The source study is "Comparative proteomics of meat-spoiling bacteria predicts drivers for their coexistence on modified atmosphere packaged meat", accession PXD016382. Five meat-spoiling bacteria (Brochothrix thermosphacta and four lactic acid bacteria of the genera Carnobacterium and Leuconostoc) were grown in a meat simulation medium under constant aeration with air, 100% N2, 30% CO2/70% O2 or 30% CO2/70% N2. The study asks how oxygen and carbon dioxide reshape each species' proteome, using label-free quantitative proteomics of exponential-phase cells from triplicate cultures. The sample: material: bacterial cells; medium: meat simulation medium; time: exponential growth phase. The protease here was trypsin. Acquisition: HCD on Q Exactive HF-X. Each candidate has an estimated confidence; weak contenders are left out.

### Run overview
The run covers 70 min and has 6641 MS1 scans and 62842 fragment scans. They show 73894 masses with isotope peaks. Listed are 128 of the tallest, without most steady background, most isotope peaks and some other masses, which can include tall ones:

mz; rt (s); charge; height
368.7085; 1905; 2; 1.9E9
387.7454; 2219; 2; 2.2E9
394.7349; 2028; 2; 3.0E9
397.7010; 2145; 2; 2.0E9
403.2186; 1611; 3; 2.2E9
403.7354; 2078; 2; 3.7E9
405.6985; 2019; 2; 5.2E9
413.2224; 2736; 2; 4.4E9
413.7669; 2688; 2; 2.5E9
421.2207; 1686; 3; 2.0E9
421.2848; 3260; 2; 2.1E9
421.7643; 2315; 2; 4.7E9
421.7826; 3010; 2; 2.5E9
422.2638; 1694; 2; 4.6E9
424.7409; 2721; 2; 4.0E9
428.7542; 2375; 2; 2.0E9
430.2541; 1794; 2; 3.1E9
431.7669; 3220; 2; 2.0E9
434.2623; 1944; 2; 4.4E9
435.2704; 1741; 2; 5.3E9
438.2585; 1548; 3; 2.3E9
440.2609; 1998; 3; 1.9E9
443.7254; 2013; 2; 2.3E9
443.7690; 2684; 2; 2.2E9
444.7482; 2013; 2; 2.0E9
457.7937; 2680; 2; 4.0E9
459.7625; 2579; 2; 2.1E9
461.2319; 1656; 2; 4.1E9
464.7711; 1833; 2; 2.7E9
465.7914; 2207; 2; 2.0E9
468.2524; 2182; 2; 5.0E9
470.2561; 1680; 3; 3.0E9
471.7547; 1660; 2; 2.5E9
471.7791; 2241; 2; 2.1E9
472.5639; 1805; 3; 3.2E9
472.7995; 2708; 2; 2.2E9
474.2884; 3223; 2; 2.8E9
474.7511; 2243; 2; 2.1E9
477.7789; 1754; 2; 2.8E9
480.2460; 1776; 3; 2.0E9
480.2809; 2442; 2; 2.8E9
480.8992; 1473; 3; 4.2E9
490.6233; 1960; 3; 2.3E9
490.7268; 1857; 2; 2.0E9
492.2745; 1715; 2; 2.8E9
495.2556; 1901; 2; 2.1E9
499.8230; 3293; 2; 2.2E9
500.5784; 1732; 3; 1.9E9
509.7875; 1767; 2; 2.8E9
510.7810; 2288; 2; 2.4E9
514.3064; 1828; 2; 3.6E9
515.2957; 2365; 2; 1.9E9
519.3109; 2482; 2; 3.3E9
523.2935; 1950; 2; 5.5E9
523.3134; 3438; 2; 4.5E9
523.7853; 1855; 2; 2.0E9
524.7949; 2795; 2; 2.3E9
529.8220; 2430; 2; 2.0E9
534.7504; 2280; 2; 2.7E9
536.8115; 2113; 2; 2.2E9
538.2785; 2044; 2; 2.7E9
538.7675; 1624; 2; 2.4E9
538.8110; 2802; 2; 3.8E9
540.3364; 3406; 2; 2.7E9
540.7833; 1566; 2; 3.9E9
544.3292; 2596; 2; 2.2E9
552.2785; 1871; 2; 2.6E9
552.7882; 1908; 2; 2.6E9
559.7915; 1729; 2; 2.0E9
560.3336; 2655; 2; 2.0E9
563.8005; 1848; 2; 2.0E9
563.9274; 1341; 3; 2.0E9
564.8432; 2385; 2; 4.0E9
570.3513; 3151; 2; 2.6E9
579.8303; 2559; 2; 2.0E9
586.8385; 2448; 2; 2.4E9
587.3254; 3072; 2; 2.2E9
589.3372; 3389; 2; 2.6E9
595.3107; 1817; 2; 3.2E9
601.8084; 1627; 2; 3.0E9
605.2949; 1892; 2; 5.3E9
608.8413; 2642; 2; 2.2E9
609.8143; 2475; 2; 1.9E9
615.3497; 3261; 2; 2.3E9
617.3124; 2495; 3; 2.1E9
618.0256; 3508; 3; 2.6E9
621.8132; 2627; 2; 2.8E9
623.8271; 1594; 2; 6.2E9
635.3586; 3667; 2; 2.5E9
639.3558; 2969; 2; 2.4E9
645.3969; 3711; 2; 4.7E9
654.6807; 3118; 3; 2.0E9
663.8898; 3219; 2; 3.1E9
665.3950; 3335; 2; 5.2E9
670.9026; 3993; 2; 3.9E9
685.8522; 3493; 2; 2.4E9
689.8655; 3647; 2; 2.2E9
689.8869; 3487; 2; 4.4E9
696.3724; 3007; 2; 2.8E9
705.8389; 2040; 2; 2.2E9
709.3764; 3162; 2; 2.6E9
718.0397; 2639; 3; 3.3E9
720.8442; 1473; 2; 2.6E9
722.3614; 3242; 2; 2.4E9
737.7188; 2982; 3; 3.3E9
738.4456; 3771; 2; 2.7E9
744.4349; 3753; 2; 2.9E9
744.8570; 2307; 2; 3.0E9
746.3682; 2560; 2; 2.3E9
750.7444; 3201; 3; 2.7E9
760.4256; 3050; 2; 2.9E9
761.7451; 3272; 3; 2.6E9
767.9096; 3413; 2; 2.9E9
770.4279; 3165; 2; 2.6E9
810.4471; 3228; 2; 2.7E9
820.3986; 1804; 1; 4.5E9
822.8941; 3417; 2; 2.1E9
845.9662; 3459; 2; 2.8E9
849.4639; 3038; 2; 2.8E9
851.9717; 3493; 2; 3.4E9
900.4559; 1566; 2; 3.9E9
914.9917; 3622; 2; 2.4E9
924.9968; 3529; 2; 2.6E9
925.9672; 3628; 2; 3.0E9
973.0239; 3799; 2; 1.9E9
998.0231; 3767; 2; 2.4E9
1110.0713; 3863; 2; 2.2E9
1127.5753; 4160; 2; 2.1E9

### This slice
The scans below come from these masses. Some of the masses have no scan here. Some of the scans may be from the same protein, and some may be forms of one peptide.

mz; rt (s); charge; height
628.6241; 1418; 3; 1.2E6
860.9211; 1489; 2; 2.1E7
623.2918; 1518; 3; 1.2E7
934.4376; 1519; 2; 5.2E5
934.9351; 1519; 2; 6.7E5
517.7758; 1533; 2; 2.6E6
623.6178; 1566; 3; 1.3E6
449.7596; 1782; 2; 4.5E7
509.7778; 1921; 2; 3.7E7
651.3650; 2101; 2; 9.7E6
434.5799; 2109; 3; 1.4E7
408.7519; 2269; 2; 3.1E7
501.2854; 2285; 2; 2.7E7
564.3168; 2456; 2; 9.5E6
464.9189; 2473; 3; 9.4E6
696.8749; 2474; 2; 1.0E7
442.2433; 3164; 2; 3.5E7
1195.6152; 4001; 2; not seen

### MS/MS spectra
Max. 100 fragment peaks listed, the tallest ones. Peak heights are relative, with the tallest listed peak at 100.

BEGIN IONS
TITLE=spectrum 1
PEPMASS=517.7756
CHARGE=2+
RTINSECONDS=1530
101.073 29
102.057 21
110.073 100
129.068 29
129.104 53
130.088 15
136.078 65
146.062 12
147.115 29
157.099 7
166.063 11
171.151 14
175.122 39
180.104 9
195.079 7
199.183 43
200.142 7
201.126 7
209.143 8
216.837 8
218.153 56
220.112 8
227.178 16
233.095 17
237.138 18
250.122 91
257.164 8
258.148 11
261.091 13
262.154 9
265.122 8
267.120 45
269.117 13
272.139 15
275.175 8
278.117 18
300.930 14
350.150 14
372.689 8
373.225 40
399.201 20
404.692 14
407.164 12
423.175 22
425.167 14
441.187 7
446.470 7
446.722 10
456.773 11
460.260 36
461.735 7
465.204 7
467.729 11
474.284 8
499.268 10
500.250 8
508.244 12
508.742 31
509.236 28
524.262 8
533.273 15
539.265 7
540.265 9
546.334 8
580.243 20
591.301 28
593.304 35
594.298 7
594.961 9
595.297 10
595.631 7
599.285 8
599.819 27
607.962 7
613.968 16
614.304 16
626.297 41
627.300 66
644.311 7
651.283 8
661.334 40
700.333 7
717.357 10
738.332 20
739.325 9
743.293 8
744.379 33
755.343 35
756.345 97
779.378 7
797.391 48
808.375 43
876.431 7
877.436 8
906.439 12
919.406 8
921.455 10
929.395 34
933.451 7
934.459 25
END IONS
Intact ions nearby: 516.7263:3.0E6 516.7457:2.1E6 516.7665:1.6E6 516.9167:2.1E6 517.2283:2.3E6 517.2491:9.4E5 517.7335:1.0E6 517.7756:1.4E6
Peptide call: ILM[+15.9949]QTQER [good]
Fragment assignments: 101.073 Imm-Q, 102.057 Imm-E, 175.122 y1+, 199.183 a2+, 227.178 b2+, 372.689 y6-CH4SO++, 404.692 y6++, 533.273 y4+, 644.311 y5-NH3+, 661.334 y5+, 808.375 y6+, 921.455 y7+

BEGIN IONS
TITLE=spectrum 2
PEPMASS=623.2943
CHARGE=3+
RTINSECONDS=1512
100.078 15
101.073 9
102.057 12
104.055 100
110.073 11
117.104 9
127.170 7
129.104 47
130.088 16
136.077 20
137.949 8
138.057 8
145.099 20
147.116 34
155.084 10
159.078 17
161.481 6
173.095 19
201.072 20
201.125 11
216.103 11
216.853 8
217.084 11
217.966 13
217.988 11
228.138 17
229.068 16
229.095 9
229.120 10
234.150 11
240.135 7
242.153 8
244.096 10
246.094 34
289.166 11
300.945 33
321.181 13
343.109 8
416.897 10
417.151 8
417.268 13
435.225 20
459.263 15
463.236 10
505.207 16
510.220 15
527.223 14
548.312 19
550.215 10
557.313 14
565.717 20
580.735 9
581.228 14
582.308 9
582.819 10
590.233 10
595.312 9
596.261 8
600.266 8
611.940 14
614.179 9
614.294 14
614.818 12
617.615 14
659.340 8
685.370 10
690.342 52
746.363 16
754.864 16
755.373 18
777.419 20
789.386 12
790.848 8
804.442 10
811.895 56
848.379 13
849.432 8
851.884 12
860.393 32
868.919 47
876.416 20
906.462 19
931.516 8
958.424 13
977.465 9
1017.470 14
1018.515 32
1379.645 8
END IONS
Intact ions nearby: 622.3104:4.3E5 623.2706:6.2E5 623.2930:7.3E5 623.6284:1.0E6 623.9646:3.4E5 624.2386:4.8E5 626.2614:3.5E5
Peptide call: MNNESEEKETQLNSSK [firm]
Fragment assignments: 101.073 Imm-Q, 102.057 Imm-E, 104.055 Imm-M, 129.104 y1-H2O+, 130.088 y1-NH3+, 147.116 y1+, 229.068 b2-NH3+, 234.150 y2+, 246.094 b2+, 321.181 y3+, 343.109 b3-NH3+, 435.225 y4+, 548.312 y5+, 582.308 y10++, 617.615 parent-NH3+++, 659.340 y6-NH3+, 690.342 y12++, 746.363 y13-NH3++, 754.864 y13++, 777.419 y7+, 811.895 y14++, 860.393 y15-NH3++, 868.919 y15++, 906.462 y8+

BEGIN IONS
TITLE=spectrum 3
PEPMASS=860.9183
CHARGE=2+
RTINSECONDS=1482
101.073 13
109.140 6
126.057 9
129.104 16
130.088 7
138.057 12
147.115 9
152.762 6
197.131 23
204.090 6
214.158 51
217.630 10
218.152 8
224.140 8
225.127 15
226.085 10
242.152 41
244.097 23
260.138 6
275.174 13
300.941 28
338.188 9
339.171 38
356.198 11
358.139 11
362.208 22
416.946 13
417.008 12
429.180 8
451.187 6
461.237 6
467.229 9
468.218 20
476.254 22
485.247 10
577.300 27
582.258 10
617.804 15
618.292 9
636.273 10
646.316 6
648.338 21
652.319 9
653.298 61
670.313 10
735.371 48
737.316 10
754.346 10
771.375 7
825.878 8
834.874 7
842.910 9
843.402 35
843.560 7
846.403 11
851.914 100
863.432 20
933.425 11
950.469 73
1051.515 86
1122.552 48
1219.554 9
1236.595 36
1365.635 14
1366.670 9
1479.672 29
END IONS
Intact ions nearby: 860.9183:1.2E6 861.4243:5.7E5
Peptide call: QLNENATSQSATNSGAK [firm]
Fragment assignments: 101.073 a1+, 129.104 y1-H2O+, 130.088 y1-NH3+, 147.115 y1+, 214.158 a2+, 218.152 y2+, 224.140 b2-H2O+, 225.127 b2-NH3+, 226.085 int NE-H2O, 242.152 b2+, 244.097 int NE, 275.174 y3+, 338.188 b3-H2O+, 339.171 b3-NH3+, 356.198 b3+, 358.139 int NEN, 362.208 y4+, 429.180 int NENA, 467.229 b4-H2O+, 468.218 b4-NH3+, 476.254 y5+, 485.247 b4+, 577.300 y6+, 582.258 b5-NH3+, 648.338 y7+, 652.319 b6-H2O+, 653.298 b6-NH3+, 670.313 b6+, 735.371 y8+, 754.346 b7-NH3+, 771.375 b7+, 846.403 y9-NH3+, 851.914 parent-H2O++, 863.432 y9+, 933.425 y10-NH3+, 950.469 y10+, 1051.515 y11+, 1122.552 y12+, 1219.554 y13-NH3+, 1236.595 y13+, 1365.635 y14+, 1479.672 y15+

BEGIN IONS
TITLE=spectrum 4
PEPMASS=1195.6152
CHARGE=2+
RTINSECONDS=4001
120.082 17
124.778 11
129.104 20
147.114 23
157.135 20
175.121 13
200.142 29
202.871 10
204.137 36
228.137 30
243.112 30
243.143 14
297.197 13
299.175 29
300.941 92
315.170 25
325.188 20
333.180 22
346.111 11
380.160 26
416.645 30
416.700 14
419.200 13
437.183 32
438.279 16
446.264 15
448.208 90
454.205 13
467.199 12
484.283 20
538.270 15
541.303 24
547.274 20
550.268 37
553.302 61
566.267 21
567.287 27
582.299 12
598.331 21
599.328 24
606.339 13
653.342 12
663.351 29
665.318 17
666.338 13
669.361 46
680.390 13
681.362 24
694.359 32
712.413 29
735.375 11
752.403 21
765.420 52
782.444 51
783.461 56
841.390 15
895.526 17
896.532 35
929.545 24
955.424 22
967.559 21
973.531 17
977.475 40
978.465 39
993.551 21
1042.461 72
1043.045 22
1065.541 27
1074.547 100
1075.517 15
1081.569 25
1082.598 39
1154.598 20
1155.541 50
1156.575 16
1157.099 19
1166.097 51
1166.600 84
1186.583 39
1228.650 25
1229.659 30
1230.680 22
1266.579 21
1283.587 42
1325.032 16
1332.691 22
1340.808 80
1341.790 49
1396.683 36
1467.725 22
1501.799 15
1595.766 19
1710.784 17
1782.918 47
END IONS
Peptide call: QNPGGLLDQALQLSNM[+15.9949]FVDEGK [good]
Fragment assignments: 120.082 Imm-F, 129.104 y1-H2O+, 147.114 y1+, 204.137 y2+, 228.137 int GGL, 243.112 b2+, 315.170 y3-H2O+, 325.188 int PGGL, 333.180 y3+, 380.160 b4-NH3+, 437.183 b5-NH3+, 448.208 y4+, 454.205 b5+, 547.274 y5+, 550.268 b6-NH3+, 553.302 int PGGLLD, 567.287 b6+, 663.351 b7-NH3+, 680.390 b7+, 694.359 y6+, 841.390 y7+, 955.424 y8+, 977.475 b10-NH3+, 978.465 y9-CH4SO+, 1042.461 y9+, 1065.541 y20-H2O++, 1074.547 y20++, 1155.541 y10+, 1186.583 parent-H2O++, 1266.579 y11-NH3+, 1283.587 y11+, 1332.691 y12-CH4SO+, 1396.683 y12+, 1467.725 y13+, 1595.766 y14+, 1710.784 y15+

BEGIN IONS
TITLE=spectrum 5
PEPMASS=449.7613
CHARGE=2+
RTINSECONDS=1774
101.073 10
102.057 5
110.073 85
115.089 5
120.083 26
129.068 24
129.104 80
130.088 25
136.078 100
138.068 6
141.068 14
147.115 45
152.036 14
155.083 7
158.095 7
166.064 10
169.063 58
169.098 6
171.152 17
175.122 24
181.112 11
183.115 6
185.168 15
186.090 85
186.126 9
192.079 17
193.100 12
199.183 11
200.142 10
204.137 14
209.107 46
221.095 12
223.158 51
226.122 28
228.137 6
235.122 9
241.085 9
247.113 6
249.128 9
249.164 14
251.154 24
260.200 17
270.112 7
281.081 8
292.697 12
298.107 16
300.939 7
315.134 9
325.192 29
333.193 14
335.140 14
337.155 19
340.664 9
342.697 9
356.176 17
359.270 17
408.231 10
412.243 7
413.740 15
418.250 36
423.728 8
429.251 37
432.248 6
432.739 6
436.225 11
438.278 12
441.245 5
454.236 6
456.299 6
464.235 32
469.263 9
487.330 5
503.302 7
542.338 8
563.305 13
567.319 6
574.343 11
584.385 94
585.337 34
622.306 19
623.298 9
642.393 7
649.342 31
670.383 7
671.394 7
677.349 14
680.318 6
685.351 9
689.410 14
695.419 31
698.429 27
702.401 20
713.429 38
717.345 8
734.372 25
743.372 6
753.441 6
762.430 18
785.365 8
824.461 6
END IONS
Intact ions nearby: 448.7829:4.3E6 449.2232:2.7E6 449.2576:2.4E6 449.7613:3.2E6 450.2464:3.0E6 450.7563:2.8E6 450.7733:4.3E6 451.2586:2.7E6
Peptide call: GQEPQVIK [firm]
Fragment assignments: 101.073 Imm-Q, 102.057 Imm-E, 129.104 y1-H2O+, 130.088 y1-NH3+, 147.115 y1+, 158.095 a2+, 169.063 b2-NH3+, 186.090 b2+, 260.200 y2+, 292.697 y5++, 298.107 b3-NH3+, 315.134 b3+, 325.192 int PQV, 359.270 y3+, 412.243 y7-H2O++, 438.278 int PQVI, 441.245 parent-NH3++, 454.236 int EPQV, 487.330 y4+, 584.385 y5+, 695.419 y6-H2O+, 713.429 y6+, 824.461 y7-NH3+

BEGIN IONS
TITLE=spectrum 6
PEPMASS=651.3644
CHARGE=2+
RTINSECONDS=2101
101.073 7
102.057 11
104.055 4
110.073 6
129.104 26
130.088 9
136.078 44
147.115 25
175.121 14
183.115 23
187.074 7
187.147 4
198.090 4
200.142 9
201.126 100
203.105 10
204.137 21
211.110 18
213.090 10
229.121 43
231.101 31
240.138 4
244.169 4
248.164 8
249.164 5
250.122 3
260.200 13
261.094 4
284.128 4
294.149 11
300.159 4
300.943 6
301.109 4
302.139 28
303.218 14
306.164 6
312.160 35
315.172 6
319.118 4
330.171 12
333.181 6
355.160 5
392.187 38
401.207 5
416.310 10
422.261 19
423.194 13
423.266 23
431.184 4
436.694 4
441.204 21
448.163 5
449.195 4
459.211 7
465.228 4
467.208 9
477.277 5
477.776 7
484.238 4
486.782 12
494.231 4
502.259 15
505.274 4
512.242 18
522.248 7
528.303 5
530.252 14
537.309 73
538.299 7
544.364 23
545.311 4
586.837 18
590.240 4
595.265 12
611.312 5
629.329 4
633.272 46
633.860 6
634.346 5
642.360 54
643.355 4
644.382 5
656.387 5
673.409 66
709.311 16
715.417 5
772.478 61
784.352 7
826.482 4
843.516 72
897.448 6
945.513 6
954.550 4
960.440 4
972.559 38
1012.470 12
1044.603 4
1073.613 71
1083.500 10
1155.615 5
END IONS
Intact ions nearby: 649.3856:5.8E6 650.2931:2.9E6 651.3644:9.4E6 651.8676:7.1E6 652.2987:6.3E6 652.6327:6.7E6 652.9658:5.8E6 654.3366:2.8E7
Peptide call: EVTEAVEQLRK [firm]
Fragment assignments: 101.073 Imm-Q, 102.057 a1+, 129.104 y1-H2O+, 130.088 y1-NH3+, 147.115 y1+, 201.126 a2+, 203.105 int TE-CO, 211.110 b2-H2O+, 213.090 int TE-H2O, 229.121 b2+, 231.101 int TE, 284.128 int TEA-H2O, 300.159 int EAV, 302.139 int TEA, 303.218 y2+, 312.160 b3-H2O+, 330.171 b3+, 401.207 int VTEA, 422.261 y7++, 441.204 b4-H2O+, 459.211 b4+, 477.776 y8-H2O++, 486.782 y8++, 502.259 a5+, 512.242 b5-H2O+, 528.303 y9-H2O++, 530.252 b5+, 537.309 y9++, 544.364 y4+, 586.837 y10++, 611.312 b6-H2O+, 642.360 parent-H2O++, 656.387 y5-NH3+, 673.409 y5+, 772.478 y6+, 826.482 y7-NH3+, 843.516 y7+, 954.550 y8-H2O+, 972.559 y8+, 1073.613 y9+, 1155.615 b10+

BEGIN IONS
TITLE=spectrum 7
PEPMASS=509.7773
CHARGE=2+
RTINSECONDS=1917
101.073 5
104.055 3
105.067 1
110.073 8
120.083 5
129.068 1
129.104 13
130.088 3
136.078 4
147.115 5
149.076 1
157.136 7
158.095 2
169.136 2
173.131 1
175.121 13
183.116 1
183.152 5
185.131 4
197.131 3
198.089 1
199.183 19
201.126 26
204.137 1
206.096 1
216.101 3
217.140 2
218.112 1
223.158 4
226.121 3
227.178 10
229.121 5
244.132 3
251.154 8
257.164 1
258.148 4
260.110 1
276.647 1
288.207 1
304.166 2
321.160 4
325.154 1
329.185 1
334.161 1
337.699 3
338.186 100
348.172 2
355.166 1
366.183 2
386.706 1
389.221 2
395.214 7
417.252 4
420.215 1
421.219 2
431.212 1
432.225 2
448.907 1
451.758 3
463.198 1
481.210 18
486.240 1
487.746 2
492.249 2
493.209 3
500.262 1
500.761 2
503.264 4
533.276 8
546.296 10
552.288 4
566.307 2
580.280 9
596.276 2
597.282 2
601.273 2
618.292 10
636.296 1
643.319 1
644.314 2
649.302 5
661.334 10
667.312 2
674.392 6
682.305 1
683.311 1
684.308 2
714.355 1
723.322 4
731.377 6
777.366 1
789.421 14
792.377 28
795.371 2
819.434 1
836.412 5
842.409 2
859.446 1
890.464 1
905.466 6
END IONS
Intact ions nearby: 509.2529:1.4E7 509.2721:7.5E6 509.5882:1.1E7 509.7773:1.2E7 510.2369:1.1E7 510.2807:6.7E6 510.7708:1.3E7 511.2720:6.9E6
Compared with scan 1, this peptide measures about 16.00 Da lighter. Shared peaks include scan 1's b2+, y1+, y4+ and y5+. Shifted by that mass: scan 1's y6+ to 792.377, y7+ to 905.466.
Peptide call: ILMQTQER [firm]
Fragment assignments: 101.073 Imm-Q, 104.055 Imm-M, 158.095 y1-NH3+, 175.121 y1+, 199.183 a2+, 227.178 b2+, 304.166 y2+, 432.225 y3+, 533.276 y4+, 643.319 y5-H2O+, 644.314 y5-NH3+, 661.334 y5+, 792.377 y6+, 905.466 y7+
Likely interfering peptide: HLDDVSQLDNNQK/3 at m/z 509.25, with 147.115 y1+, 251.154 b2+, 366.183 b3+, 389.221 y3+, 481.210 b4+, 503.264 y4+, 580.280 b5+, 618.292 y5+, 667.312 b6+, 731.377 y6+, 795.371 b7+

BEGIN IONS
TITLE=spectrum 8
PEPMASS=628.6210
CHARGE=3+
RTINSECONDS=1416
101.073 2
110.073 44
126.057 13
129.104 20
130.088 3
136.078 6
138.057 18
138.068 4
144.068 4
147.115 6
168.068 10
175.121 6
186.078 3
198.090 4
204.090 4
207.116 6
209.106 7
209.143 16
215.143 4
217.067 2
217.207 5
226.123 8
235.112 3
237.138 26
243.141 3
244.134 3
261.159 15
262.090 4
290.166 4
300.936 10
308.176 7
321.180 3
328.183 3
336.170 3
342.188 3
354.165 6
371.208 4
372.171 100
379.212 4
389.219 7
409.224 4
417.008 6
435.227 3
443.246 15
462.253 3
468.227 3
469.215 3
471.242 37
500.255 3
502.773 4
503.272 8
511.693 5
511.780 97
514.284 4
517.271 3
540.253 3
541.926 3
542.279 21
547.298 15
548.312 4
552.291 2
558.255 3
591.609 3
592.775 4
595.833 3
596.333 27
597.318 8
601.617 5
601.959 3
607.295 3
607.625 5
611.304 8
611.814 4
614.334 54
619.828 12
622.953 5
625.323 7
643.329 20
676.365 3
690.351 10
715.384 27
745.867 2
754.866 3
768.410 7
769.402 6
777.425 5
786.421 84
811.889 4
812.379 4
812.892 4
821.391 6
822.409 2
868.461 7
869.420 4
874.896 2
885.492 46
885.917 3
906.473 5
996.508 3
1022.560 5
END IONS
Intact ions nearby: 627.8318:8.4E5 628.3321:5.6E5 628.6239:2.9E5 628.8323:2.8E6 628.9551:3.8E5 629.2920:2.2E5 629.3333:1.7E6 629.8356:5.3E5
Against scan 2, the neutral mass is about 15.98 Da heavier. Recurring here: scan 2's y3+, y4+, y5+, y7+, y8+, y12++, y13++ and y14++.
Peptide call: M[+15.9949]NNESEEKETQLNSSK [good]
Fragment assignments: 101.073 Imm-Q, 129.104 y1-H2O+, 130.088 y1-NH3+, 147.115 y1+, 198.090 b2-CH4SO+, 262.090 b2+, 321.180 y3+, 389.219 y7++, 435.227 y4+, 548.312 y5+, 622.953 parent-NH3+++, 676.365 y6+, 690.351 y12++, 745.867 y13-H2O++, 754.866 y13++, 777.425 y7+, 811.889 y14++, 906.473 y8+
Likely interfering peptide: YAHVATPQQNK/2 at m/z 628.83, with 235.112 b2+, 261.159 y2+, 372.171 b3+, 471.242 b4+, 542.279 b5+, 614.334 y5+, 643.329 b6+, 715.384 y6+, 786.421 y7+, 885.492 y8+, 996.508 b9+

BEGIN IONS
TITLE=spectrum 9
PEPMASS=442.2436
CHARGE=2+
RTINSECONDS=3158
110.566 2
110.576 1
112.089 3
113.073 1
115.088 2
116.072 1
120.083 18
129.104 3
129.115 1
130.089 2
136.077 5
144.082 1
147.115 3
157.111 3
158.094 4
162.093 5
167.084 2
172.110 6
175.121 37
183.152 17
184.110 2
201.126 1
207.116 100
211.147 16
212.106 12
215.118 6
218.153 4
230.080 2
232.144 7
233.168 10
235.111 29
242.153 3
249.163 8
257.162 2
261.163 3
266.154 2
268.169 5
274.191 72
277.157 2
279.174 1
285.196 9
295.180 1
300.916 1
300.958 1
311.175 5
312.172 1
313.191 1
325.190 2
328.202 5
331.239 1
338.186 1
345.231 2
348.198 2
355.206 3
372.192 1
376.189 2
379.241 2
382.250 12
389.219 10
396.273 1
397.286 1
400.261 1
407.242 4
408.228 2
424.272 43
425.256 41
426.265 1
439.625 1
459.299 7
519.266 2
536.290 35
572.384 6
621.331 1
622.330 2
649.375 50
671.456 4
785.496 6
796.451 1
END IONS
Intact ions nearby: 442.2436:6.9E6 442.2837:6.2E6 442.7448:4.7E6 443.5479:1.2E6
Peptide call: SFIFDVR [firm]
Fragment assignments: 112.089 Imm-R-NH3, 120.083 Imm-F, 129.115 Imm-R, 157.111 y1-H2O+, 158.094 y1-NH3+, 175.121 y1+, 207.116 a2+, 233.168 int FI-CO, 235.111 b2+, 257.162 y2-NH3+, 261.163 int FI, 274.191 y2+, 325.190 y5++, 348.198 b3+, 372.192 y3-NH3+, 376.189 int IFD, 389.219 y3+, 519.266 y4-NH3+, 536.290 y4+, 649.375 y5+, 796.451 y6+

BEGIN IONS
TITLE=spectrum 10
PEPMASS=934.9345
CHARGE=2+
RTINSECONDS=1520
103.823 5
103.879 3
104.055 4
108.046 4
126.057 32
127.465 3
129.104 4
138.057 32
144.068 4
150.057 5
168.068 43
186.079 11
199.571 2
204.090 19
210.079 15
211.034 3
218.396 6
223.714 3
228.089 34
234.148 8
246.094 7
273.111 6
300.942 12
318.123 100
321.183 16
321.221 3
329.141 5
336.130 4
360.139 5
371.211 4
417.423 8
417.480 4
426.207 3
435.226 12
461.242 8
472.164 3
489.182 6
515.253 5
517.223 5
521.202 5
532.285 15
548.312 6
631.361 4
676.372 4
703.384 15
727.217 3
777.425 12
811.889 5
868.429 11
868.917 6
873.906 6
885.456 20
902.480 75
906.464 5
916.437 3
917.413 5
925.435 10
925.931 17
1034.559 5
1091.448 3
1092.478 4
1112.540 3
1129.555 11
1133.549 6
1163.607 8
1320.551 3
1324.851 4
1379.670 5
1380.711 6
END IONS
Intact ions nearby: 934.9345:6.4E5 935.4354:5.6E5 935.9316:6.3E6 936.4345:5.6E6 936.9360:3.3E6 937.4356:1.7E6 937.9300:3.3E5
Peptide call: MNNESEEKETQLNSSK isolated at M+1 [firm]
Fragment assignments: 104.055 Imm-M, 129.104 y1-H2O+, 234.148 y2+, 246.094 b2+, 321.183 y3+, 360.139 b3+, 435.226 y4+, 489.182 b4+, 548.312 y5+, 676.372 y6+, 777.425 y7+, 811.889 y14++, 868.917 y15++, 906.464 y8+, 925.435 parent-H2O++, 925.931 parent-H2O++ isotope, 1034.559 y9+, 1091.448 b9+, 1163.607 y10+, 1320.551 b11+, 1379.670 y12+

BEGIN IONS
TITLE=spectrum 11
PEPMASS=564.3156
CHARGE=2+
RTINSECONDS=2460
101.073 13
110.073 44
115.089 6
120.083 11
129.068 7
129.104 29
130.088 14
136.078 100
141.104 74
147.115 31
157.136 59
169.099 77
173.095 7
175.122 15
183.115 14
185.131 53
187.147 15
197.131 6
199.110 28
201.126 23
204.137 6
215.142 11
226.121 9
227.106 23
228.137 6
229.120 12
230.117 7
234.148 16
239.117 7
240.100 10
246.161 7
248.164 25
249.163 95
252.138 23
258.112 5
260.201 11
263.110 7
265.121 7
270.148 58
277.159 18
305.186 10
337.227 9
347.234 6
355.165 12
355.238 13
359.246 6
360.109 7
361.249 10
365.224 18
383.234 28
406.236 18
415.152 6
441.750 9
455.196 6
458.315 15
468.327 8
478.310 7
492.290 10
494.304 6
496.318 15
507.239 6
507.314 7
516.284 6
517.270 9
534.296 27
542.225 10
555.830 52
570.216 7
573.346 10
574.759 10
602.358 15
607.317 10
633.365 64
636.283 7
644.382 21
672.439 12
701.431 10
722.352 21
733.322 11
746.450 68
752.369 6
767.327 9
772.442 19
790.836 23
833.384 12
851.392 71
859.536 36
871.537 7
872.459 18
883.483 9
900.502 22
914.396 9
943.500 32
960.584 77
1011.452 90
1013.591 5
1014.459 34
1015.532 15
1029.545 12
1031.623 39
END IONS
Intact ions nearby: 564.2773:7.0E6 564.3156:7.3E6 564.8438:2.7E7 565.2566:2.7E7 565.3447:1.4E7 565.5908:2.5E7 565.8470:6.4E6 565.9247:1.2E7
Peptide call: IAAGGTYFVTK [good]
Fragment assignments: 120.083 Imm-F, 129.104 y1-H2O+, 130.088 y1-NH3+, 136.078 Imm-Y, 147.115 y1+, 157.136 a2+, 185.131 b2+, 248.164 y2+, 347.234 y3+, 494.304 y4+, 872.459 y8+, 943.500 y9+

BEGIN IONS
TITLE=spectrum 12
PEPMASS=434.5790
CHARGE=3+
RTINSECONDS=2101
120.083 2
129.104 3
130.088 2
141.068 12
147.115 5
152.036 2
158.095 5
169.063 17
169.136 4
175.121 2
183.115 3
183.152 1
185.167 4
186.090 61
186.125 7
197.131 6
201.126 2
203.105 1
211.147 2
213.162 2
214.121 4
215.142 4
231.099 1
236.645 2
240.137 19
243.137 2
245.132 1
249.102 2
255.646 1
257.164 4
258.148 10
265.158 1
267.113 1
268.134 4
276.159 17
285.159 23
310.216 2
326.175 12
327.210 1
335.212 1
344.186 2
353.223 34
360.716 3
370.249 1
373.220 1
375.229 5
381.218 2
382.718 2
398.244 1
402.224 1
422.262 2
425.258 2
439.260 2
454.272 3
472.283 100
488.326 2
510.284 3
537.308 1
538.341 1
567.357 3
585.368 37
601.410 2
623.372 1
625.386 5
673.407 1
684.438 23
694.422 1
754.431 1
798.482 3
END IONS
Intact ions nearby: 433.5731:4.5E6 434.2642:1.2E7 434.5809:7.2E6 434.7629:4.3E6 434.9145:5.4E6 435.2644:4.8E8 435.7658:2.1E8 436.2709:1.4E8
Same neutral mass as scan 6, at another charge and at about the same time. The peaks in common include that scan's y1+, y5+, y7++ and y9++.
Peptide call: EVTEAVEQLRK [tentative]; LEIM[+15.9949]DIVVPEK [speculative]
Another sequence also explains some of the peaks.
Fragment assignments under the best match: 130.088 y1-NH3+, 147.115 y1+, 201.126 a2+, 422.262 y7++, 537.308 y9++, 673.407 y5+

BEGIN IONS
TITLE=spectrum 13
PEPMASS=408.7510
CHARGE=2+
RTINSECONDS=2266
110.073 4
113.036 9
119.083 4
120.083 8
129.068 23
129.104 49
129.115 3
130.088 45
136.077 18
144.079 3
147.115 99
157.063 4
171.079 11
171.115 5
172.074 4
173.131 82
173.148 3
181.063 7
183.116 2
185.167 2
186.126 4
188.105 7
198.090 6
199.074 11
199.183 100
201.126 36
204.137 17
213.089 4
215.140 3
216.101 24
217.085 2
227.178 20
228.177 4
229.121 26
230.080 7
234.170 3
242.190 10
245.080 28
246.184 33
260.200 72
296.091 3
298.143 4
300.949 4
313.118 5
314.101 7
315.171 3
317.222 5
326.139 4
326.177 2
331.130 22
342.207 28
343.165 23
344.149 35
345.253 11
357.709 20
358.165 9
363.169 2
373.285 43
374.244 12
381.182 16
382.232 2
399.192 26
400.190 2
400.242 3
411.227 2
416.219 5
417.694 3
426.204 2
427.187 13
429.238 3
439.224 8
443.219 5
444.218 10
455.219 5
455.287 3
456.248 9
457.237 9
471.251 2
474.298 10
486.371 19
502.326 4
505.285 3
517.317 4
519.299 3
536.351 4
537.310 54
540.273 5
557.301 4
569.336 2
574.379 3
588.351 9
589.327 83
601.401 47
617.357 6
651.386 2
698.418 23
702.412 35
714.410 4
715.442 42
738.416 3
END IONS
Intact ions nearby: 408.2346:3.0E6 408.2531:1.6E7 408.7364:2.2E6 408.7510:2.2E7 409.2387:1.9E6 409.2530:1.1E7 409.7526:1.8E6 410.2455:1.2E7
Peptide call: TNDIILK [firm]
Fragment assignments: 129.104 y1-H2O+, 130.088 y1-NH3+, 147.115 y1+, 188.105 a2+, 198.090 b2-H2O+, 199.074 b2-NH3+, 216.101 b2+, 242.190 y2-H2O+, 260.200 y2+, 313.118 b3-H2O+, 314.101 b3-NH3+, 331.130 b3+, 343.165 int NDI, 373.285 y3+, 416.219 a4+, 426.204 b4-H2O+, 427.187 b4-NH3+, 444.218 b4+, 486.371 y4+, 540.273 b5-NH3+, 557.301 b5+, 601.401 y5+, 698.418 y6-NH3+, 715.442 y6+
Likely interfering peptide: LIDEVVK/2 at m/z 408.25, with 227.178 b2+, 246.184 y2+, 342.207 b3+, 345.253 y3+, 471.251 b4+, 474.298 y4+, 589.327 y5+, 702.412 y6+

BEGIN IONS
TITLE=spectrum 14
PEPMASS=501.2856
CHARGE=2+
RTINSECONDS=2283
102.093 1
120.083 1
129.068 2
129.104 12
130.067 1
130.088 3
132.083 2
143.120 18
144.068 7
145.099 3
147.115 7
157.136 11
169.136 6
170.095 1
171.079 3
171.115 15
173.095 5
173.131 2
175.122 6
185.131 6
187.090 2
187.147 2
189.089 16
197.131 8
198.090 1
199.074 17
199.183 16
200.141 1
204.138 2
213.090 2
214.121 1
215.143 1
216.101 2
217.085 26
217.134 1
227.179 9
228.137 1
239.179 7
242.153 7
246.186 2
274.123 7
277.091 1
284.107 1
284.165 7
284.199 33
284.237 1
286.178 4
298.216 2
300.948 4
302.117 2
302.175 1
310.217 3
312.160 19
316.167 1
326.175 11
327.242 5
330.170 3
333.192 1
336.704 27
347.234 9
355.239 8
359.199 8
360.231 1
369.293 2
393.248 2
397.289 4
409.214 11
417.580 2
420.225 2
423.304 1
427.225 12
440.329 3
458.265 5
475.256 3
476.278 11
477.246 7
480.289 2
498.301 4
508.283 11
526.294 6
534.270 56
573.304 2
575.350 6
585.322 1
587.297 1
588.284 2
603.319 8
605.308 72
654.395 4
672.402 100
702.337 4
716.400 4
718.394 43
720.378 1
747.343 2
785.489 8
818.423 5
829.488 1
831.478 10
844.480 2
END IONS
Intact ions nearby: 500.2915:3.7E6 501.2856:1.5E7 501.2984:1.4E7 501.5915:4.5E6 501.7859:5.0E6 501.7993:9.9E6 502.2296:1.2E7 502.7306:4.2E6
Peptide call: DTIPVETVK [firm]
Fragment assignments: 129.104 y1-H2O+, 130.088 y1-NH3+, 147.115 y1+, 189.089 a2+, 199.074 b2-H2O+, 217.085 b2+, 246.186 y2+, 302.175 a3+, 310.217 int IPV, 312.160 b3-H2O+, 326.175 int PVE, 330.170 b3+, 336.704 y6++, 347.234 y3+, 393.248 y7++, 409.214 b4-H2O+, 427.225 b4+, 458.265 y4-H2O+, 476.278 y4+, 498.301 a5+, 508.283 b5-H2O+, 526.294 b5+, 575.350 y5+, 654.395 y6-H2O+, 672.402 y6+, 785.489 y7+
Likely interfering peptide: GIILAGGSGTR/2 at m/z 501.30, with 171.115 b2+, 175.122 y1+, 284.199 b3+, 333.192 y3+, 397.289 b4+, 420.225 y4+, 477.246 y5+, 534.270 y6+, 605.308 y7+, 718.394 y8+, 831.478 y9+

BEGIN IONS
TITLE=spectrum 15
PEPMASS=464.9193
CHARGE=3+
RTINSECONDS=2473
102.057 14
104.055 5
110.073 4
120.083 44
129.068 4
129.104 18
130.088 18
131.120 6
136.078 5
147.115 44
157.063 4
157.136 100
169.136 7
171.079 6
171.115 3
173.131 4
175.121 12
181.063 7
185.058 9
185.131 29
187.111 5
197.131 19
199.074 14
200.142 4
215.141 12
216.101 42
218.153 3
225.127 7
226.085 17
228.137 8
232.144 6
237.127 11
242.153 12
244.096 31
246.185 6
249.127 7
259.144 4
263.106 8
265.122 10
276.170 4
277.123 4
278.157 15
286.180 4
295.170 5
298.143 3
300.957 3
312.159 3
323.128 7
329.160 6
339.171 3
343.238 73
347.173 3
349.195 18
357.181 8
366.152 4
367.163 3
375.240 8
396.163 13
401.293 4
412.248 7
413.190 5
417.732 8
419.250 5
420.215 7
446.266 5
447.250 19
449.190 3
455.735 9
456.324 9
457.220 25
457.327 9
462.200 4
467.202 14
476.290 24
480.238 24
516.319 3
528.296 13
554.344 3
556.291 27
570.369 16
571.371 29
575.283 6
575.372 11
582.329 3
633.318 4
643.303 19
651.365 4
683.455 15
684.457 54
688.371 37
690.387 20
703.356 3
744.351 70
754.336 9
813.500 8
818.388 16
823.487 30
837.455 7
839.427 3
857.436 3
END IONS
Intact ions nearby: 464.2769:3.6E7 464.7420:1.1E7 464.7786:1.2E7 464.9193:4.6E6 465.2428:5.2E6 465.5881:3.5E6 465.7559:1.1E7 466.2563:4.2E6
Peptide call: RGDQVFDVTVTR [good]
Fragment assignments: 120.083 Imm-F, 175.121 y1+, 259.144 y2-NH3+, 276.170 y2+, 329.160 b3+, 375.240 y3+, 457.220 b4+, 476.290 y4+, 528.296 a5+, 556.291 b5+, 690.387 y6+, 703.356 b6+, 818.388 b7+, 837.455 y7+
Likely interfering peptide: NELNIPVK/2 at m/z 463.78, with 147.115 y1+, 244.096 b2+, 246.185 y2+, 343.238 y3+, 357.181 b3+, 456.324 y4+, 570.369 y5+, 683.455 y6+

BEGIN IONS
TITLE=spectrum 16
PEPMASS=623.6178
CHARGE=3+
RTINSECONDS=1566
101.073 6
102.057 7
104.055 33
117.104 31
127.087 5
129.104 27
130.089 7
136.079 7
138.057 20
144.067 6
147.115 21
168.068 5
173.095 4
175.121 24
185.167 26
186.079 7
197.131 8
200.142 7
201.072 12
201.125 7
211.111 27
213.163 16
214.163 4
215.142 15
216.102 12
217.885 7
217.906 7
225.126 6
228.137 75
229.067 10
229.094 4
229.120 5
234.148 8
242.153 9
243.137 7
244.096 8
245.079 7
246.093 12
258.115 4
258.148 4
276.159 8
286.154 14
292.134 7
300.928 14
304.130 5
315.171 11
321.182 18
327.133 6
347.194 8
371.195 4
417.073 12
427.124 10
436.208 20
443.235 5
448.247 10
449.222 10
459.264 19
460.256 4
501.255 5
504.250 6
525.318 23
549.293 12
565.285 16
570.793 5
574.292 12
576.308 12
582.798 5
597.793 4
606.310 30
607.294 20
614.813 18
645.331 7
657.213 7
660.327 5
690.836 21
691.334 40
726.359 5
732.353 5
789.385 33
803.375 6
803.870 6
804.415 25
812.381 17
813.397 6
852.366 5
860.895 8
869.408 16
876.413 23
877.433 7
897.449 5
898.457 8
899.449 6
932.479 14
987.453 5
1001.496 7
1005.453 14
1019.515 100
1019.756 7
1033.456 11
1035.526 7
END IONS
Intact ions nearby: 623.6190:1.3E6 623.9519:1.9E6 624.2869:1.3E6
Against scan 2, this peptide measures about 0.97 Da heavier. Recurring here: scan 2's b2+, y1+, y2+ and y3+. Moved by the same mass, divided by the ion's charge: that scan's y4+ to 436.208, y5+ to 549.293, y10++ to 582.798, y12++ to 690.836, y14++ to 812.381.
Peptide call: MNNESEEKETQLN[+0.9840]SSK [firm]
Fragment assignments: 101.073 Imm-Q, 102.057 Imm-E, 104.055 Imm-M, 129.104 y1-H2O+, 130.089 y1-NH3+, 147.115 y1+, 229.067 b2-NH3+, 234.148 y2+, 246.093 b2+, 321.182 y3+, 436.208 y4+, 549.293 y5+, 574.292 y10-NH3++, 582.798 y10++, 660.327 y6-NH3+, 690.836 y12++, 803.375 y14-H2O++, 803.870 y14-NH3++, 812.381 y14++, 860.895 y15-NH3++, 869.408 y15++

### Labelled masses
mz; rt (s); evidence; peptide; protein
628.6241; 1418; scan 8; M[+15.9949]NNESEEKETQLNSSK; S41 family peptidase (A0AAW9JUJ5)
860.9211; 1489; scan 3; QLNENATSQSATNSGAK; S41 family peptidase (A0AAW9JUJ5)
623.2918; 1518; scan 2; MNNESEEKETQLNSSK; S41 family peptidase (A0AAW9JUJ5)
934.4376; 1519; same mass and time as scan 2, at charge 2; MNNESEEKETQLNSSK; S41 family peptidase (A0AAW9JUJ5)
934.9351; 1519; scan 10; MNNESEEKETQLNSSK isolated at M+1; S41 family peptidase (A0AAW9JUJ5)
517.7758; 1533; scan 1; ILM[+15.9949]QTQER; S41 family peptidase (A0AAW9JUJ5)
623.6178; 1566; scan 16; MNNESEEKETQLN[+0.9840]SSK; S41 family peptidase (A0AAW9JUJ5)
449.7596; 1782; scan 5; GQEPQVIK; S41 family peptidase (A0AAW9JUJ5)
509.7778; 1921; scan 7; ILMQTQER; S41 family peptidase (A0AAW9JUJ5)
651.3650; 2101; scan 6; EVTEAVEQLRK; S41 family peptidase (A0AAW9JUJ5)
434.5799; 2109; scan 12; EVTEAVEQLRK (uncertain); S41 family peptidase (A0AAW9JUJ5), if the peptide is right
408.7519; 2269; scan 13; TNDIILK; S41 family peptidase (A0AAW9JUJ5)
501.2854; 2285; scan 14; DTIPVETVK; S41 family peptidase (A0AAW9JUJ5)
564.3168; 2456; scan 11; IAAGGTYFVTK; S41 family peptidase (A0AAW9JUJ5)
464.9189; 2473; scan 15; RGDQVFDVTVTR; S41 family peptidase (A0AAW9JUJ5)
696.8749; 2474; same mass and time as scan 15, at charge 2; RGDQVFDVTVTR; S41 family peptidase (A0AAW9JUJ5)
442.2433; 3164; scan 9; SFIFDVR; S41 family peptidase (A0AAW9JUJ5)
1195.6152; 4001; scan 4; QNPGGLLDQALQLSNM[+15.9949]FVDEGK; S41 family peptidase (A0AAW9JUJ5)

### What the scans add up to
- Scans 1, 2, 3, 4, 5, 6, 7, 8, 9, 10, 11, 13, 14, 15 and 16: 11 peptides of S41 family peptidase (RAK27_17835, A0AAW9JUJ5). These scans cover residues 1-16, 36-63, 159-165, 197-217, 242-252 and 257-301 of its 494 residues. Scan 12 may belong here too.